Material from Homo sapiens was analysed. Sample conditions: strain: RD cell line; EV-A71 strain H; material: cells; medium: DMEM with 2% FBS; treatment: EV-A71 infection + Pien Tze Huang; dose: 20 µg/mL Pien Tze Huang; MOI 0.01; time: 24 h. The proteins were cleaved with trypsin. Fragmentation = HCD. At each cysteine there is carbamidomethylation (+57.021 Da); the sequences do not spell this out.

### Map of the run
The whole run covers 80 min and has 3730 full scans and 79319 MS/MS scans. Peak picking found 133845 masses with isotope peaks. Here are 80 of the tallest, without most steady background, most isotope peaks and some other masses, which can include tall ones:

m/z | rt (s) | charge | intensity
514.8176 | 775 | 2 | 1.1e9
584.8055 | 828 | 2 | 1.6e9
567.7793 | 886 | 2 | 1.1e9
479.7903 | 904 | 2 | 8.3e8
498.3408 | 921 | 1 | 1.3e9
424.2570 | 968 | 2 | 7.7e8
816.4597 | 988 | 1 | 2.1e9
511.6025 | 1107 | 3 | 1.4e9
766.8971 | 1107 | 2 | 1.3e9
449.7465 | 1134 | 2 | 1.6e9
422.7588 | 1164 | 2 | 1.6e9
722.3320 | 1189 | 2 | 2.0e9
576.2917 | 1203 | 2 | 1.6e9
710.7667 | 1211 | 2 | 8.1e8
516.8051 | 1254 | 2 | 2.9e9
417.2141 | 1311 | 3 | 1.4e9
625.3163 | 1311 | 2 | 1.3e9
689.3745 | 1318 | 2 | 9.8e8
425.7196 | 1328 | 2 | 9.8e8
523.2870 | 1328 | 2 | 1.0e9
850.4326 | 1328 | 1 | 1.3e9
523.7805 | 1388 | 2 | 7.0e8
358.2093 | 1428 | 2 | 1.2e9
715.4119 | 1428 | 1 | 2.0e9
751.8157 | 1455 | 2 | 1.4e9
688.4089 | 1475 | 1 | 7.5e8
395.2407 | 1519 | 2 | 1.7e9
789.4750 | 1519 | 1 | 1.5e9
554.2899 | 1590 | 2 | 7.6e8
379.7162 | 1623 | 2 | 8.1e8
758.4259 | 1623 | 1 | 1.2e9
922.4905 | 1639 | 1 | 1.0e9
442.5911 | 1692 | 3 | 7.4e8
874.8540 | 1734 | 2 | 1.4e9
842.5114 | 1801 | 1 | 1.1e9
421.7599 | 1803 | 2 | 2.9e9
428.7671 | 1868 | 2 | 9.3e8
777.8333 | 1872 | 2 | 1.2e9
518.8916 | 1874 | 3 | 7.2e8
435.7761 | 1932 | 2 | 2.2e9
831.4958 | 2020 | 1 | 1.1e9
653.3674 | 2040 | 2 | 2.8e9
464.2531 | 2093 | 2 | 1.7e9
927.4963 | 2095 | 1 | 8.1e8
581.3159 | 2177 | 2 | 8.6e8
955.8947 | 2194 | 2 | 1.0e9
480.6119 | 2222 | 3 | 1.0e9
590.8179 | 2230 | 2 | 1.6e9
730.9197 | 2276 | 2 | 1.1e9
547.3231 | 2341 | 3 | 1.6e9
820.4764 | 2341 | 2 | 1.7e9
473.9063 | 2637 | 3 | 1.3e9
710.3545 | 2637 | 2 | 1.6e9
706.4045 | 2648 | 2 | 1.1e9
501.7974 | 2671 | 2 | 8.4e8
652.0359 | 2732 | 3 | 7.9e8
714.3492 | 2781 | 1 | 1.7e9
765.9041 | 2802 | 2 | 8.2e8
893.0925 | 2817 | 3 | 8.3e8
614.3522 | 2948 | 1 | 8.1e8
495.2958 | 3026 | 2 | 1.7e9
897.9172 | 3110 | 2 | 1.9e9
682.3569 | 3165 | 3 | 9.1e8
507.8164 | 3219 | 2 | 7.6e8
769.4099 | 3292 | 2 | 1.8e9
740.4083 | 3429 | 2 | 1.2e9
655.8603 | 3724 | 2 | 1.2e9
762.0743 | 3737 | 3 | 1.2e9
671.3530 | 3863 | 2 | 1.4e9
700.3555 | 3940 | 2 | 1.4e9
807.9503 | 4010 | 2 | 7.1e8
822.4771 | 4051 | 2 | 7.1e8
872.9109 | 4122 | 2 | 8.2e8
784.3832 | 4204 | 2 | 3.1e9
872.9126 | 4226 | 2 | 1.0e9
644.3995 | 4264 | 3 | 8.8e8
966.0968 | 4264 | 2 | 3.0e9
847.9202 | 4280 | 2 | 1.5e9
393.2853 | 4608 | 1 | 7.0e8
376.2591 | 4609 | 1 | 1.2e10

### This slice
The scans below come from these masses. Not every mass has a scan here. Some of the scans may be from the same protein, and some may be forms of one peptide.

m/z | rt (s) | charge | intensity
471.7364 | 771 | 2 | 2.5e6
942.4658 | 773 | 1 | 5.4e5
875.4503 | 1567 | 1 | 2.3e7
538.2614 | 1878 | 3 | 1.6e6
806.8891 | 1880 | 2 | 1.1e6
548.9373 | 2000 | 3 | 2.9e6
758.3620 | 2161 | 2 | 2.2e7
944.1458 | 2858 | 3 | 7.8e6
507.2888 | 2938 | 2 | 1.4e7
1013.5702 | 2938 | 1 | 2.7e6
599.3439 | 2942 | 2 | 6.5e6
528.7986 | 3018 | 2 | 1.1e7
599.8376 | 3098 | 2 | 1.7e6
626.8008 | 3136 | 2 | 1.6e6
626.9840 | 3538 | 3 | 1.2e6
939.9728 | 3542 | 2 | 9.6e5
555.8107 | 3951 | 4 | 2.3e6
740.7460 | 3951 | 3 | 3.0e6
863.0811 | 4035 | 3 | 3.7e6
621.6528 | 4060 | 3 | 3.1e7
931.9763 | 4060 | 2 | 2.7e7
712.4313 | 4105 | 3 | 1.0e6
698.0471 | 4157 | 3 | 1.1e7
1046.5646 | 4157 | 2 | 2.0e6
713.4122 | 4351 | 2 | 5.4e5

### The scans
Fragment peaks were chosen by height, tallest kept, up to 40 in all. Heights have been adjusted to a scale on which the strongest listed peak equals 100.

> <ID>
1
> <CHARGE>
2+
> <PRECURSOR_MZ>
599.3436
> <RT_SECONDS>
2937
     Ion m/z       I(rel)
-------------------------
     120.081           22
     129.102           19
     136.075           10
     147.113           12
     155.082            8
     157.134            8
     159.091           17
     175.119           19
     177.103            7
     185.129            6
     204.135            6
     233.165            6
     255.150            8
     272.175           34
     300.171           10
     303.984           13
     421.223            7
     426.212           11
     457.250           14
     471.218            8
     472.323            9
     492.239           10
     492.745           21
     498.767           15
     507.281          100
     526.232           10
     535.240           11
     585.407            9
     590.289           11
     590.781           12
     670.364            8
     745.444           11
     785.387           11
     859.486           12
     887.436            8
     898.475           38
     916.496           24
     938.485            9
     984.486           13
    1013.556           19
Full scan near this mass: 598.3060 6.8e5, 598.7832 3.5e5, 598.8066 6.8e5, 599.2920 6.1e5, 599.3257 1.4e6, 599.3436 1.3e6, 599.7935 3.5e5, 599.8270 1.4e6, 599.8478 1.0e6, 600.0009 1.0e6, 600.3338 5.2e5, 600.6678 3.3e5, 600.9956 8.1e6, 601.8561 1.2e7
Match: LAPGNCLAILR (very strong)
From: Kelch-like protein 41 (KLHL41, O60662)
Identified fragments: 157.134 a2; 175.119 y1; 185.129 b2; 472.323 y4; 498.767 y9-NH3²⁺; 507.281 y9²⁺; 585.407 y5; 745.444 y6; 859.486 y7; 916.496 y8; 1013.556 y9

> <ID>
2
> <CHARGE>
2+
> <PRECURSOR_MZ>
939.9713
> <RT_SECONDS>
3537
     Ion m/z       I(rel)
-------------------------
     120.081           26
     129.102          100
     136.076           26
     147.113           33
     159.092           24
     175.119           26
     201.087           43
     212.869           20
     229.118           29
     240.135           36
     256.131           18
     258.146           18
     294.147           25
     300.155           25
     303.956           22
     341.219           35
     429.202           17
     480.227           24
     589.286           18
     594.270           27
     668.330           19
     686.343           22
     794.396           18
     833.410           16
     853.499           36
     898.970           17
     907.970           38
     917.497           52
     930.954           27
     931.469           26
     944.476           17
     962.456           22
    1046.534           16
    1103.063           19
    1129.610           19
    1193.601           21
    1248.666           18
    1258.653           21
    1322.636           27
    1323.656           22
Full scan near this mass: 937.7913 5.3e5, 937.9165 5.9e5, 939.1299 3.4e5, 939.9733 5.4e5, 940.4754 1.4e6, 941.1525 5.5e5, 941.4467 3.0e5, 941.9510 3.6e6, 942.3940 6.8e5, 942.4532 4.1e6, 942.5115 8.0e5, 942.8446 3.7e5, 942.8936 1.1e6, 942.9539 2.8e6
Match: EAVEKEFEPLLNWM(ox)K (very strong)
From: Endoplasmin (HSP90B1, P14625)
Identified fragments: 120.081 immonium F; 129.102 y1-H2O; 147.113 y1; 159.092 immonium W; 201.087 b2; 229.118 VE internal; 240.135 EK-H2O internal; 258.146 EK internal; 294.147 y2; 300.155 b3; 341.219 LLN internal; 429.202 b4; 480.227 y3; 594.270 y4; 668.330 b6-H2O; 686.343 b6; 833.410 b7; 907.970 precursor-CH4SO²⁺; 917.497 y7; 930.954 precursor-H2O²⁺; 931.469 precursor-NH3²⁺; 962.456 b8; 1046.534 y8; 1129.610 y9-CH4SO; 1193.601 y9; 1258.653 y10-CH4SO; 1322.636 y10

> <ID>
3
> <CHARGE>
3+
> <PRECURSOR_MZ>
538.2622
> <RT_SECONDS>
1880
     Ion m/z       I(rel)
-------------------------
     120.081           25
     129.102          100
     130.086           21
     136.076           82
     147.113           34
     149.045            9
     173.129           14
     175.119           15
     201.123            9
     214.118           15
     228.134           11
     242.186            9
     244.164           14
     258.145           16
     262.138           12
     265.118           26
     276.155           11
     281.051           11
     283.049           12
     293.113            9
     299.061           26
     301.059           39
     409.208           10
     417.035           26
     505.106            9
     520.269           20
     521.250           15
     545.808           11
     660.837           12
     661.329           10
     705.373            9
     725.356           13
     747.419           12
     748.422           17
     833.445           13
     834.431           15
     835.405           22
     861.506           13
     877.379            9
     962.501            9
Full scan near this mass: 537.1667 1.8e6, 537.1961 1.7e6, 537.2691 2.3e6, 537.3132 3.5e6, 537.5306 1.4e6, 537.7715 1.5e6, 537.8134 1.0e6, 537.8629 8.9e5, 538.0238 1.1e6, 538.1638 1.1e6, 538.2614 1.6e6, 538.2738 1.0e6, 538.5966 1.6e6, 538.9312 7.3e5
Match: YEDDKKEWAGMLK (very strong)
From: Kelch-like protein 41 (KLHL41, O60662)
Identified fragments: 129.102 y1-H2O; 130.086 y1-NH3; 136.076 immonium Y; 147.113 y1; 242.186 y2-H2O; 265.118 a2; 293.113 b2; 545.808 y9²⁺; 660.837 y11²⁺; 705.373 y6; 725.356 y12²⁺; 834.431 y7; 962.501 y8

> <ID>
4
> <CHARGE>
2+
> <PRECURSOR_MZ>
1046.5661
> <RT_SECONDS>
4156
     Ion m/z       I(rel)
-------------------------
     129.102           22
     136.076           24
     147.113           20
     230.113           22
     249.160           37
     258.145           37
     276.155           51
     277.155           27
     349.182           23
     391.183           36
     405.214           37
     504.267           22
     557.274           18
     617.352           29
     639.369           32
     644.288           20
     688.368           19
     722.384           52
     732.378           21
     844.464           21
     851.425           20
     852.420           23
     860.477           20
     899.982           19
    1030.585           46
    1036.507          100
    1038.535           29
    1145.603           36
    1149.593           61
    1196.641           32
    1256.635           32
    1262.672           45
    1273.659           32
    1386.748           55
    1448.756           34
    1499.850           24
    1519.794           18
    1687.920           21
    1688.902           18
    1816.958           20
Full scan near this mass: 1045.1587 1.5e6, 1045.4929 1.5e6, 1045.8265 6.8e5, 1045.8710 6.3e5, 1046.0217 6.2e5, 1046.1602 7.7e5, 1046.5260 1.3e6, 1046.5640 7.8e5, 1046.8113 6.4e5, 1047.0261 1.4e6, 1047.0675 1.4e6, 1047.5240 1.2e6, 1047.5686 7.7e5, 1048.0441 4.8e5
Match: LYQSTLLQDGLKDLLDEK (very strong)
From: Kelch-like protein 41 (KLHL41, O60662)
Identified fragments: 129.102 y1-H2O; 136.076 immonium Y; 147.113 y1; 249.160 a2; 258.145 y2-H2O; 276.155 y2; 277.155 b2; 391.183 y3; 405.214 b3; 504.267 y4; 617.352 y5; 688.368 b6-H2O; 732.378 y6; 844.464 y15²⁺; 860.477 y7; 899.982 b16-H2O²⁺; 1030.585 y9; 1145.603 y10; 1256.635 y11-NH3; 1273.659 y11; 1386.748 y12; 1499.850 y13; 1687.920 y15; 1816.958 b16
Probable second peptide in the scan: DASVAEAWLLGQEPYLSSR [z=2] - 349.182 y3; 644.288 b7; 722.384 y6; 851.425 y7; 1036.507 y9; 1149.593 y10; 1262.672 y11; 1448.756 y12; 1519.794 y13

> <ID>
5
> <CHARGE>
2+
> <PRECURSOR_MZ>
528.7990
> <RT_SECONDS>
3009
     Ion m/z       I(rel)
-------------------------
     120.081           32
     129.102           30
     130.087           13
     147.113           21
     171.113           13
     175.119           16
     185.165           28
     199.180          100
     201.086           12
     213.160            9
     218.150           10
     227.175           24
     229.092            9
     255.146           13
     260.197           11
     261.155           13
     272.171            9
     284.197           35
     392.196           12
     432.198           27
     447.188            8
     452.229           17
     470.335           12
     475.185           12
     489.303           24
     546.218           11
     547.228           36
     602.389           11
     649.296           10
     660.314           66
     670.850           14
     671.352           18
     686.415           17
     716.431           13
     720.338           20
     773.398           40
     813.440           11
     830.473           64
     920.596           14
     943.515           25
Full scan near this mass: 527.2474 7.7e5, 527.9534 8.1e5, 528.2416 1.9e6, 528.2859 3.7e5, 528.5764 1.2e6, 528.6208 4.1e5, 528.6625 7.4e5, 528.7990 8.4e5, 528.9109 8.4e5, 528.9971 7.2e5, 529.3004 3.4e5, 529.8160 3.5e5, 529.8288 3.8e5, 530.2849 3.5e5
Match: LGLLLDCPR (very strong)
From: Kelch-like protein 41 (KLHL41, O60662)
Identified fragments: 171.113 b2; 175.119 y1; 255.146 y2-NH3; 272.171 y2; 284.197 b3; 432.198 y3; 547.228 y4; 660.314 y5; 773.398 y6

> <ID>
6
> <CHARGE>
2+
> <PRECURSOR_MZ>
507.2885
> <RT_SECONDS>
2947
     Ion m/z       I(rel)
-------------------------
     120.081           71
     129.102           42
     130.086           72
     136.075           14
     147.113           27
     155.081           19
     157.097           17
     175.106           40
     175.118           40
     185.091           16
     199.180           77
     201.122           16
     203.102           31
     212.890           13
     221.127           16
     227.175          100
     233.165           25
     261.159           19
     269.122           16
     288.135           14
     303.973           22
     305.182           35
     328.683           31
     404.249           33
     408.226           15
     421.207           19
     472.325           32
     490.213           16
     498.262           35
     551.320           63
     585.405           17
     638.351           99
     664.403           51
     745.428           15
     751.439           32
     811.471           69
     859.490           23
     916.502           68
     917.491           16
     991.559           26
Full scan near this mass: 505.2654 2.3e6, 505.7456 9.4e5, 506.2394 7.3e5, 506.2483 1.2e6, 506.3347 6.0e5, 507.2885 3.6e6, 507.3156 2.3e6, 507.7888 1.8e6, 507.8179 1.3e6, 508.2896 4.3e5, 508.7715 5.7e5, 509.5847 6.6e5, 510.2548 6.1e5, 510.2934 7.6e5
Against scan 1, this peptide measures about 184.11 Da lighter. Shared peaks include scan 1's y1, y4, y5, y6, y7 and y8.
Match: PGNCLAILR (strong)
From: Kelch-like protein 41 (KLHL41, O60662)
Identified fragments: 155.081 b2; 175.118 y1; 269.122 b3; 472.325 y4; 585.405 y5; 745.428 y6; 859.490 y7; 916.502 y8

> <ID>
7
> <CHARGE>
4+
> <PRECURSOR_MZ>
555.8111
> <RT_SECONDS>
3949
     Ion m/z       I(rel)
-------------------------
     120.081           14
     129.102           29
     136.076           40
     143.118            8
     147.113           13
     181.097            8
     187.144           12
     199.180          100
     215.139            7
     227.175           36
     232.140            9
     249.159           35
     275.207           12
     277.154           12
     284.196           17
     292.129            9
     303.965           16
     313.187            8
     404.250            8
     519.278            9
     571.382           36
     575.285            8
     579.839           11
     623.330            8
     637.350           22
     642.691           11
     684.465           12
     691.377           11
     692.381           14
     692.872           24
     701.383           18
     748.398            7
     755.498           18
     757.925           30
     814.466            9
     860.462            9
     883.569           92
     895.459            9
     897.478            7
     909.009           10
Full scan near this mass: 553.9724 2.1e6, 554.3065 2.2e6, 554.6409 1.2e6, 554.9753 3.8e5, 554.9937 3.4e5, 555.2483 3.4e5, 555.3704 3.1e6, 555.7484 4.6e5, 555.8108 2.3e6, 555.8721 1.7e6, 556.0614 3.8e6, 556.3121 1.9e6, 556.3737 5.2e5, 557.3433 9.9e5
Against scan 4, the neutral mass is about 128.10 Da heavier. Shared peaks include scan 4's b2 and y1. Moved by the same mass: scan 4's y2 to 404.250 (y3 here), y3 to 519.278 (y4 here).
Match: LYQSTLLQDGLKDLLDEKK (very strong)
From: Kelch-like protein 41 (KLHL41, O60662)
Identified fragments: 129.102 y1-H2O; 136.076 immonium Y; 147.113 y1; 249.159 a2; 275.207 y2; 277.154 b2; 404.250 y3; 519.278 y4; 575.285 b5-H2O; 579.839 y10²⁺; 637.350 y11²⁺; 692.381 y12-H2O²⁺; 692.872 y12-NH3²⁺; 701.383 y12²⁺; 757.925 y13²⁺; 814.466 y14²⁺
Probable second peptide in the scan: LLGAALPLLTK [z=2] - 227.175 b2; 284.196 b3; 571.382 y5; 684.465 y6; 755.498 y7

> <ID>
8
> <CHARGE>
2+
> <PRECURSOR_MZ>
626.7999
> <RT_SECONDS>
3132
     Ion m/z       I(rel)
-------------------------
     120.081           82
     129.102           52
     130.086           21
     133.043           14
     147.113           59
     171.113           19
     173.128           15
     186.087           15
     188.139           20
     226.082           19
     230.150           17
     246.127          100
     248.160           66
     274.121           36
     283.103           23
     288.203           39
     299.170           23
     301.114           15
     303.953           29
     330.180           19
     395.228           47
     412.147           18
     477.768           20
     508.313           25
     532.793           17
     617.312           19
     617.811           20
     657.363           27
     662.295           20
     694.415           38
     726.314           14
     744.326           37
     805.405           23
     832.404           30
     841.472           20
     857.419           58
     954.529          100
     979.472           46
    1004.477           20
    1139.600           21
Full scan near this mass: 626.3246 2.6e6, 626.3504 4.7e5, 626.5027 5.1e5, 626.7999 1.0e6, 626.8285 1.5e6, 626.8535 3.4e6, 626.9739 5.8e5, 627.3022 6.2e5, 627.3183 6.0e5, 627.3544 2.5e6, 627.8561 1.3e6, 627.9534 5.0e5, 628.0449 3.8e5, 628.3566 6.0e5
Match: CLFGLGEVDDK (strong)
From: Kelch-like protein 41 (KLHL41, O60662)
Identified fragments: 120.081 immonium F; 129.102 y1-H2O; 130.086 y1-NH3; 133.043 a1; 147.113 y1; 246.127 a2; 274.121 b2; 662.295 y6; 832.404 y8; 979.472 y9

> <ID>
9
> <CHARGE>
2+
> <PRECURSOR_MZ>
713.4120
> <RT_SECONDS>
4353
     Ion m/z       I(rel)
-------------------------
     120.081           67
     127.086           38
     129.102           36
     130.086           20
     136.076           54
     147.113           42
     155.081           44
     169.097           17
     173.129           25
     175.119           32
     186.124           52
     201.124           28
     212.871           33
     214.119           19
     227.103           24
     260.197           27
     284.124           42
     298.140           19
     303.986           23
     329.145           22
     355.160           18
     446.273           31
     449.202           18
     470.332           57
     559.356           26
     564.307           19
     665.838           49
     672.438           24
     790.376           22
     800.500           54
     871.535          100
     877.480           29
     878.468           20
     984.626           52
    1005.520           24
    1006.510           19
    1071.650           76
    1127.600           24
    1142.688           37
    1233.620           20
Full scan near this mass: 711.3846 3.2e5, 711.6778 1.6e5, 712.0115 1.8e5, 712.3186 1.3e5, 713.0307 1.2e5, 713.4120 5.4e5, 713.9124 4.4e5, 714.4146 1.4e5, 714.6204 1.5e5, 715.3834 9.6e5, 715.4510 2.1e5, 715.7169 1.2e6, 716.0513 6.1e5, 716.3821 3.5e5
Match: GPEASLAQLISALR (very strong)
From: Tumor necrosis factor receptor superfamily member 21 (TNFRSF21, O75509)
Identified fragments: 127.086 a2; 155.081 b2; 173.129 SL-CO internal; 175.119 y1; 201.124 SL internal; 227.103 PE internal; 284.124 b3; 298.140 PEA internal; 355.160 b4; 446.273 y4; 559.356 y5; 672.438 y6; 800.500 y7; 871.535 y8; 984.626 y9; 1071.650 y10; 1142.688 y11

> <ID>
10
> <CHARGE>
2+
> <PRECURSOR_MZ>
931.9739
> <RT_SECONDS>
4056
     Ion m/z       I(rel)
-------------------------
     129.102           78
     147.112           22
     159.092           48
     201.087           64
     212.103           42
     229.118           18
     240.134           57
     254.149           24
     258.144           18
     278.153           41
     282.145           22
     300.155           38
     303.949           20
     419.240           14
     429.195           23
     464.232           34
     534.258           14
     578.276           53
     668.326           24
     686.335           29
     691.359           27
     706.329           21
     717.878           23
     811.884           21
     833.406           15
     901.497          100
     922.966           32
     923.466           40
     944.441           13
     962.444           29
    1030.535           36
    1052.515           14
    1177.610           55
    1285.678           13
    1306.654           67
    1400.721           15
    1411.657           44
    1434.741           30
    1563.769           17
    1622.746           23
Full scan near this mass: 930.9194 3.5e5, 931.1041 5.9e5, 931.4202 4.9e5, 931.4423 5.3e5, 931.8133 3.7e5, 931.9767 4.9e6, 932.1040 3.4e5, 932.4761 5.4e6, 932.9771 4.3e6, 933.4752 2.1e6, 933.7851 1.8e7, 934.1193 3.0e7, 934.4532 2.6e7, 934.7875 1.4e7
Compared with scan 2, this peptide measures about 15.99 Da lighter. The peaks in common include that scan's b2, b3, b4, b6, b7, b8 and y1. Shifted by that mass: that scan's y2 to 278.153, y3 to 464.232, y4 to 578.276, y7 to 901.497, y8 to 1030.535.
Match: EAVEKEFEPLLNWMK (very strong)
From: Endoplasmin (HSP90B1, P14625)
Identified fragments: 129.102 y1-H2O; 147.112 y1; 159.092 immonium W; 201.087 b2; 229.118 VE internal; 240.134 EK-H2O internal; 258.144 EK internal; 278.153 y2; 282.145 b3-H2O; 300.155 b3; 429.195 b4; 464.232 y3; 534.258 EKEF internal; 578.276 y4; 668.326 b6-H2O; 686.335 b6; 691.359 y5; 717.878 y11²⁺; 833.406 b7; 901.497 y7; 922.966 precursor-H2O²⁺; 923.466 precursor-NH3²⁺; 944.441 b8-H2O; 962.444 b8; 1030.535 y8; 1177.610 y9; 1285.678 b11; 1306.654 y10; 1434.741 y11; 1563.769 y12

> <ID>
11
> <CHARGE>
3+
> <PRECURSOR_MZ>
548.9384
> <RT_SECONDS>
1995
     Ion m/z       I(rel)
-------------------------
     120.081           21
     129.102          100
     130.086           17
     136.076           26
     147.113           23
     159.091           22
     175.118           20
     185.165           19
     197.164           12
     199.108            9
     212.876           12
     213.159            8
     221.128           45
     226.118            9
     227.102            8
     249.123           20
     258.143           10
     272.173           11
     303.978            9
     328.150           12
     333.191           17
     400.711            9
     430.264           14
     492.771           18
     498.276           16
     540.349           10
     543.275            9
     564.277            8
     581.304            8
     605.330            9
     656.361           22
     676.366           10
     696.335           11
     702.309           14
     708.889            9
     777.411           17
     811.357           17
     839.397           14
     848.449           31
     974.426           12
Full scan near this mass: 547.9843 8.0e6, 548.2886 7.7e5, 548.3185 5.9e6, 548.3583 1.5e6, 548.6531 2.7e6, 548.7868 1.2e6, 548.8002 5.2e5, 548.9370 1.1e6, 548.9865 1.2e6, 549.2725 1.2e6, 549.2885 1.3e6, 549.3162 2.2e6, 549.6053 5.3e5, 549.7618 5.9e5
Match: KIADDKYN(deam)DTFWK (very strong)
From: Endoplasmin (HSP90B1, P14625)
Identified fragments: 120.081 immonium F; 129.102 y1-H2O; 130.086 y1-NH3; 136.076 immonium Y; 147.113 y1; 159.091 immonium W; 333.191 y2; 543.275 b5; 564.277 y4-NH3; 581.304 y4; 696.335 y5; 702.309 y11²⁺; 811.357 y6; 974.426 y7

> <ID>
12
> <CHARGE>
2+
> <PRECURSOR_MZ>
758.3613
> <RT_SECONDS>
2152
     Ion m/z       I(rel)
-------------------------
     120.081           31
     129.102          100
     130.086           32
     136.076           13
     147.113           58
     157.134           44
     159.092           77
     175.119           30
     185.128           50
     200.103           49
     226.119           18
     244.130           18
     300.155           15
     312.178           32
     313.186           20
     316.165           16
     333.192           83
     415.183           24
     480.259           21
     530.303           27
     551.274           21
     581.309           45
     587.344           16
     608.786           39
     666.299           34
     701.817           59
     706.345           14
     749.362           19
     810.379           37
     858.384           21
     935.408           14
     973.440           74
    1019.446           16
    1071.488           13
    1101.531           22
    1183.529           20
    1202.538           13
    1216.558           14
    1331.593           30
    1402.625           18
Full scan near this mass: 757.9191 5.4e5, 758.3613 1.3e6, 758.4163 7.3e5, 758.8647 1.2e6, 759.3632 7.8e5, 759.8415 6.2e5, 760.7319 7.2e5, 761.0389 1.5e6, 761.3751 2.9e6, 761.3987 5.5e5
Against scan 11, this peptide measures about 129.09 Da lighter. Recurring here: that scan's y1, y2 and y4.
Match: IADDKYNDTFWK (very strong)
From: Endoplasmin (HSP90B1, P14625)
Identified fragments: 120.081 immonium F; 129.102 y1-H2O; 130.086 y1-NH3; 136.076 immonium Y; 147.113 y1; 157.134 a2; 159.092 immonium W; 185.128 b2; 244.130 DK internal; 300.155 b3; 316.165 y2-NH3; 333.192 y2; 415.183 b4; 480.259 y3; 551.274 y8²⁺; 581.309 y4; 608.786 y9²⁺; 666.299 y10²⁺; 701.817 y11²⁺; 706.345 b6; 810.379 y6; 935.408 b8; 973.440 y7; 1101.531 y8; 1183.529 b10; 1216.558 y9; 1331.593 y10; 1402.625 y11

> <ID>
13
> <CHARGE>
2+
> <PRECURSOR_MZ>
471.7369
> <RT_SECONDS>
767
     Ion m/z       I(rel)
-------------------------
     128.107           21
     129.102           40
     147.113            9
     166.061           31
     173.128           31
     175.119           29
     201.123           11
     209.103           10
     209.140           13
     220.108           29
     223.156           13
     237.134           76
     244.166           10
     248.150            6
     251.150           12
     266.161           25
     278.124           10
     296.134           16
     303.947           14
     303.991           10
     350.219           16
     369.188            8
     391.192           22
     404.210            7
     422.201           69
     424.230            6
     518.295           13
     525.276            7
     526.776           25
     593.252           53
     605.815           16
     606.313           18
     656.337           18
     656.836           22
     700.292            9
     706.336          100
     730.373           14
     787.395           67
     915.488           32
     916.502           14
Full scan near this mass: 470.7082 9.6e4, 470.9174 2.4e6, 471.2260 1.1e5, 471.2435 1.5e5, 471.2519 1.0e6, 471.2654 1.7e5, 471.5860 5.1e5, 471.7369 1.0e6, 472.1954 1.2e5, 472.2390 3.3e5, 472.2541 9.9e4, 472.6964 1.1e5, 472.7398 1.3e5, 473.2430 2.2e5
Match: VHLSDSER (very strong)
From: Syndecan-2 (SDC2, P34741)
Identified fragments: 175.119 y1; 209.140 a2; 237.134 b2; 350.219 b3; 391.192 y3; 422.201 y7²⁺; 593.252 y5; 706.336 y6
Probable second peptide in the scan: VTSAHKGPDETLR [z=3] - 201.123 b2; 518.295 y4; 730.373 y6; 787.395 y7; 915.488 y8

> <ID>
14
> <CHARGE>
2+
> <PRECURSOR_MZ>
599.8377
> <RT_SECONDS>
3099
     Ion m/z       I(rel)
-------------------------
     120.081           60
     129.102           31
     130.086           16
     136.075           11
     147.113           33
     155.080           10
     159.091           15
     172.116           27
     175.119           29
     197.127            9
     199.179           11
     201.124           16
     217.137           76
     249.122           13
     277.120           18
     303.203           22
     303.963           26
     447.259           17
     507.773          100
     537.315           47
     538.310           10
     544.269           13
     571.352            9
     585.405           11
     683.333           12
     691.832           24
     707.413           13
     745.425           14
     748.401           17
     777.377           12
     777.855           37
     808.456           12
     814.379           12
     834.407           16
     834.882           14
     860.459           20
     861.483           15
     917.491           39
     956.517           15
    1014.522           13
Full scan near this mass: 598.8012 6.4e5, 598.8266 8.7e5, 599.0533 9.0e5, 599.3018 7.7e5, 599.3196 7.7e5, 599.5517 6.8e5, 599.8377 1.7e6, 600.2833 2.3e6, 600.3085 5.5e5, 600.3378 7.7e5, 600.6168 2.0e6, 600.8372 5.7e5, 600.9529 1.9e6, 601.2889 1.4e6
Compared with scan 1, the neutral mass is about 0.99 Da heavier. Recurring here: scan 1's y1 and y5. Moved by the same mass, divided by the ion's charge: scan 1's y7 to 860.459, y8 to 917.491, y9 to 1014.522, y9²⁺ to 507.773.
Match: LAPGN(deam)CLAILR (very strong)
From: Kelch-like protein 41 (KLHL41, O60662)
Identified fragments: 175.119 y1; 507.773 y9²⁺; 585.405 y5; 745.425 y6; 860.459 y7; 917.491 y8; 1014.522 y9

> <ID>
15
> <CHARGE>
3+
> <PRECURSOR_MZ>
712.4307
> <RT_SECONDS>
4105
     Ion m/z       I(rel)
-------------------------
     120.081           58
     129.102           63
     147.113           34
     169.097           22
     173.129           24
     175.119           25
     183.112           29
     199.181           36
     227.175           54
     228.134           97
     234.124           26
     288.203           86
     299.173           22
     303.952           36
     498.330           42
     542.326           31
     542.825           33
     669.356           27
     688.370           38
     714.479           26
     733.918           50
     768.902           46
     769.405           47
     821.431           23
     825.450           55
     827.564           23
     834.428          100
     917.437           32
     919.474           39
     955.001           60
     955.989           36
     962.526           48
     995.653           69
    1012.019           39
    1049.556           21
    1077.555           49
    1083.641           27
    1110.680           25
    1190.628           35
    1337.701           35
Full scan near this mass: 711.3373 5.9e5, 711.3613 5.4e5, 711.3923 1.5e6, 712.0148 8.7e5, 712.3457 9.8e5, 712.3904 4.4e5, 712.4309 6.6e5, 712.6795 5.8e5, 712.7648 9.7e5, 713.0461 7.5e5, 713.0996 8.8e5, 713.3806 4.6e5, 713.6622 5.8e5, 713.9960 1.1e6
Match: KKEVVLDNVDPAILDLIIK (strong)
From: Kelch-like protein 41 (KLHL41, O60662)
Identified fragments: 129.102 b2²⁺; 147.113 y1; 498.330 y9²⁺; 714.479 y6; 827.564 y7; 995.653 y9; 1110.680 y10

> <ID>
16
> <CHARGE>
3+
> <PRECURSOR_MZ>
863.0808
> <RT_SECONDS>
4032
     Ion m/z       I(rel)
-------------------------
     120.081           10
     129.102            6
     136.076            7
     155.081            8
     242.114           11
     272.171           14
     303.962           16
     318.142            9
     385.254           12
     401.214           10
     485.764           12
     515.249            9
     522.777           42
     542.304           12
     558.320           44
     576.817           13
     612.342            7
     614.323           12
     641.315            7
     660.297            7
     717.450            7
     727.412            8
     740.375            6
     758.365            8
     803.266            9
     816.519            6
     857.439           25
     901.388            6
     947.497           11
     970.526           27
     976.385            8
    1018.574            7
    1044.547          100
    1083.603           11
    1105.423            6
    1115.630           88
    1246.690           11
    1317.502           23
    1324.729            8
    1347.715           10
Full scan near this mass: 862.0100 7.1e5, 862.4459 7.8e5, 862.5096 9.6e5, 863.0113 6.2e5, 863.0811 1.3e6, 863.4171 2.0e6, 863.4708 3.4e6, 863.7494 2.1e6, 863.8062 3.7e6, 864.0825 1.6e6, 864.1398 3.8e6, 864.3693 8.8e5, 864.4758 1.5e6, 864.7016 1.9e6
Match: TGAGEVN(deam)GDVGDEDLLPGYLNDIPR (moderate)
From: Kelch-like protein 41 (KLHL41, O60662), if the peptide is right
Identified fragments: 136.076 immonium Y; 272.171 y2; 318.142 PGY internal; 385.254 y3; 515.249 b6; 522.777 y9²⁺; 614.323 y5; 660.297 PGYLND internal; 727.412 y6; 901.388 b10; 947.497 y8; 1044.547 y9; 1317.502 b14

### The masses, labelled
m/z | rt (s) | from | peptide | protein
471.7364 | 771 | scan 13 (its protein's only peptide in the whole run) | VHLSDSER | SDC2 (rests on one peptide)
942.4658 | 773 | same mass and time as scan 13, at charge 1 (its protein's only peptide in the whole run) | VHLSDSER | SDC2 (rests on one peptide)
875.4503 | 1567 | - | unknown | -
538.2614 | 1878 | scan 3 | YEDDKKEWAGMLK | KLHL41
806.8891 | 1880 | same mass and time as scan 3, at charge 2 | YEDDKKEWAGMLK | KLHL41
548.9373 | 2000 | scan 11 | KIADDKYN(deam)DTFWK | HSP90B1
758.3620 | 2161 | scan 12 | IADDKYNDTFWK | HSP90B1
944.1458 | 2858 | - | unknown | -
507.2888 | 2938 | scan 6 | PGNCLAILR | KLHL41
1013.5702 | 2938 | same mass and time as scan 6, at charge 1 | PGNCLAILR | KLHL41
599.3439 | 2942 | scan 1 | LAPGNCLAILR | KLHL41
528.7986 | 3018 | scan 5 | LGLLLDCPR | KLHL41
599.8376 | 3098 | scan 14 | LAPGN(deam)CLAILR | KLHL41
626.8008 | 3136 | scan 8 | CLFGLGEVDDK | KLHL41
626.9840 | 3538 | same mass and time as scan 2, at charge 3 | EAVEKEFEPLLNWM(ox)K | HSP90B1
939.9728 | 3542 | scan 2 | EAVEKEFEPLLNWM(ox)K | HSP90B1
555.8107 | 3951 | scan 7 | LYQSTLLQDGLKDLLDEKK | KLHL41
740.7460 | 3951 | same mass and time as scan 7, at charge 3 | LYQSTLLQDGLKDLLDEKK | KLHL41
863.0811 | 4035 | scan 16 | TGAGEVN(deam)GDVGDEDLLPGYLNDIPR (uncertain) | KLHL41, if the peptide is right
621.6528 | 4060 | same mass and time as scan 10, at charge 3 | EAVEKEFEPLLNWMK | HSP90B1
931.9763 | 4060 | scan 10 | EAVEKEFEPLLNWMK | HSP90B1
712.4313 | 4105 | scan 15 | KKEVVLDNVDPAILDLIIK | KLHL41
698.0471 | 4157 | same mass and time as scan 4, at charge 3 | LYQSTLLQDGLKDLLDEK | KLHL41
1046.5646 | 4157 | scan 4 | LYQSTLLQDGLKDLLDEK | KLHL41
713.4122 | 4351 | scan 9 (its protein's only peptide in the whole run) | GPEASLAQLISALR | TNFRSF21 (rests on one peptide)

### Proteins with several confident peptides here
- Scans 1, 3, 4, 5, 6, 7, 8, 14 and 15: 8 peptides of Kelch-like protein 41 (KLHL41, O60662). These scans cover residues 13-31, 71-89, 130-149, 389-399 and 571-583 of its 606 residues. Scan 16 may belong here too.
- Scans 2, 10, 11 and 12: 3 peptides of Endoplasmin (HSP90B1, P14625). These scans cover residues 474-486 and 609-623 of its 803 residues.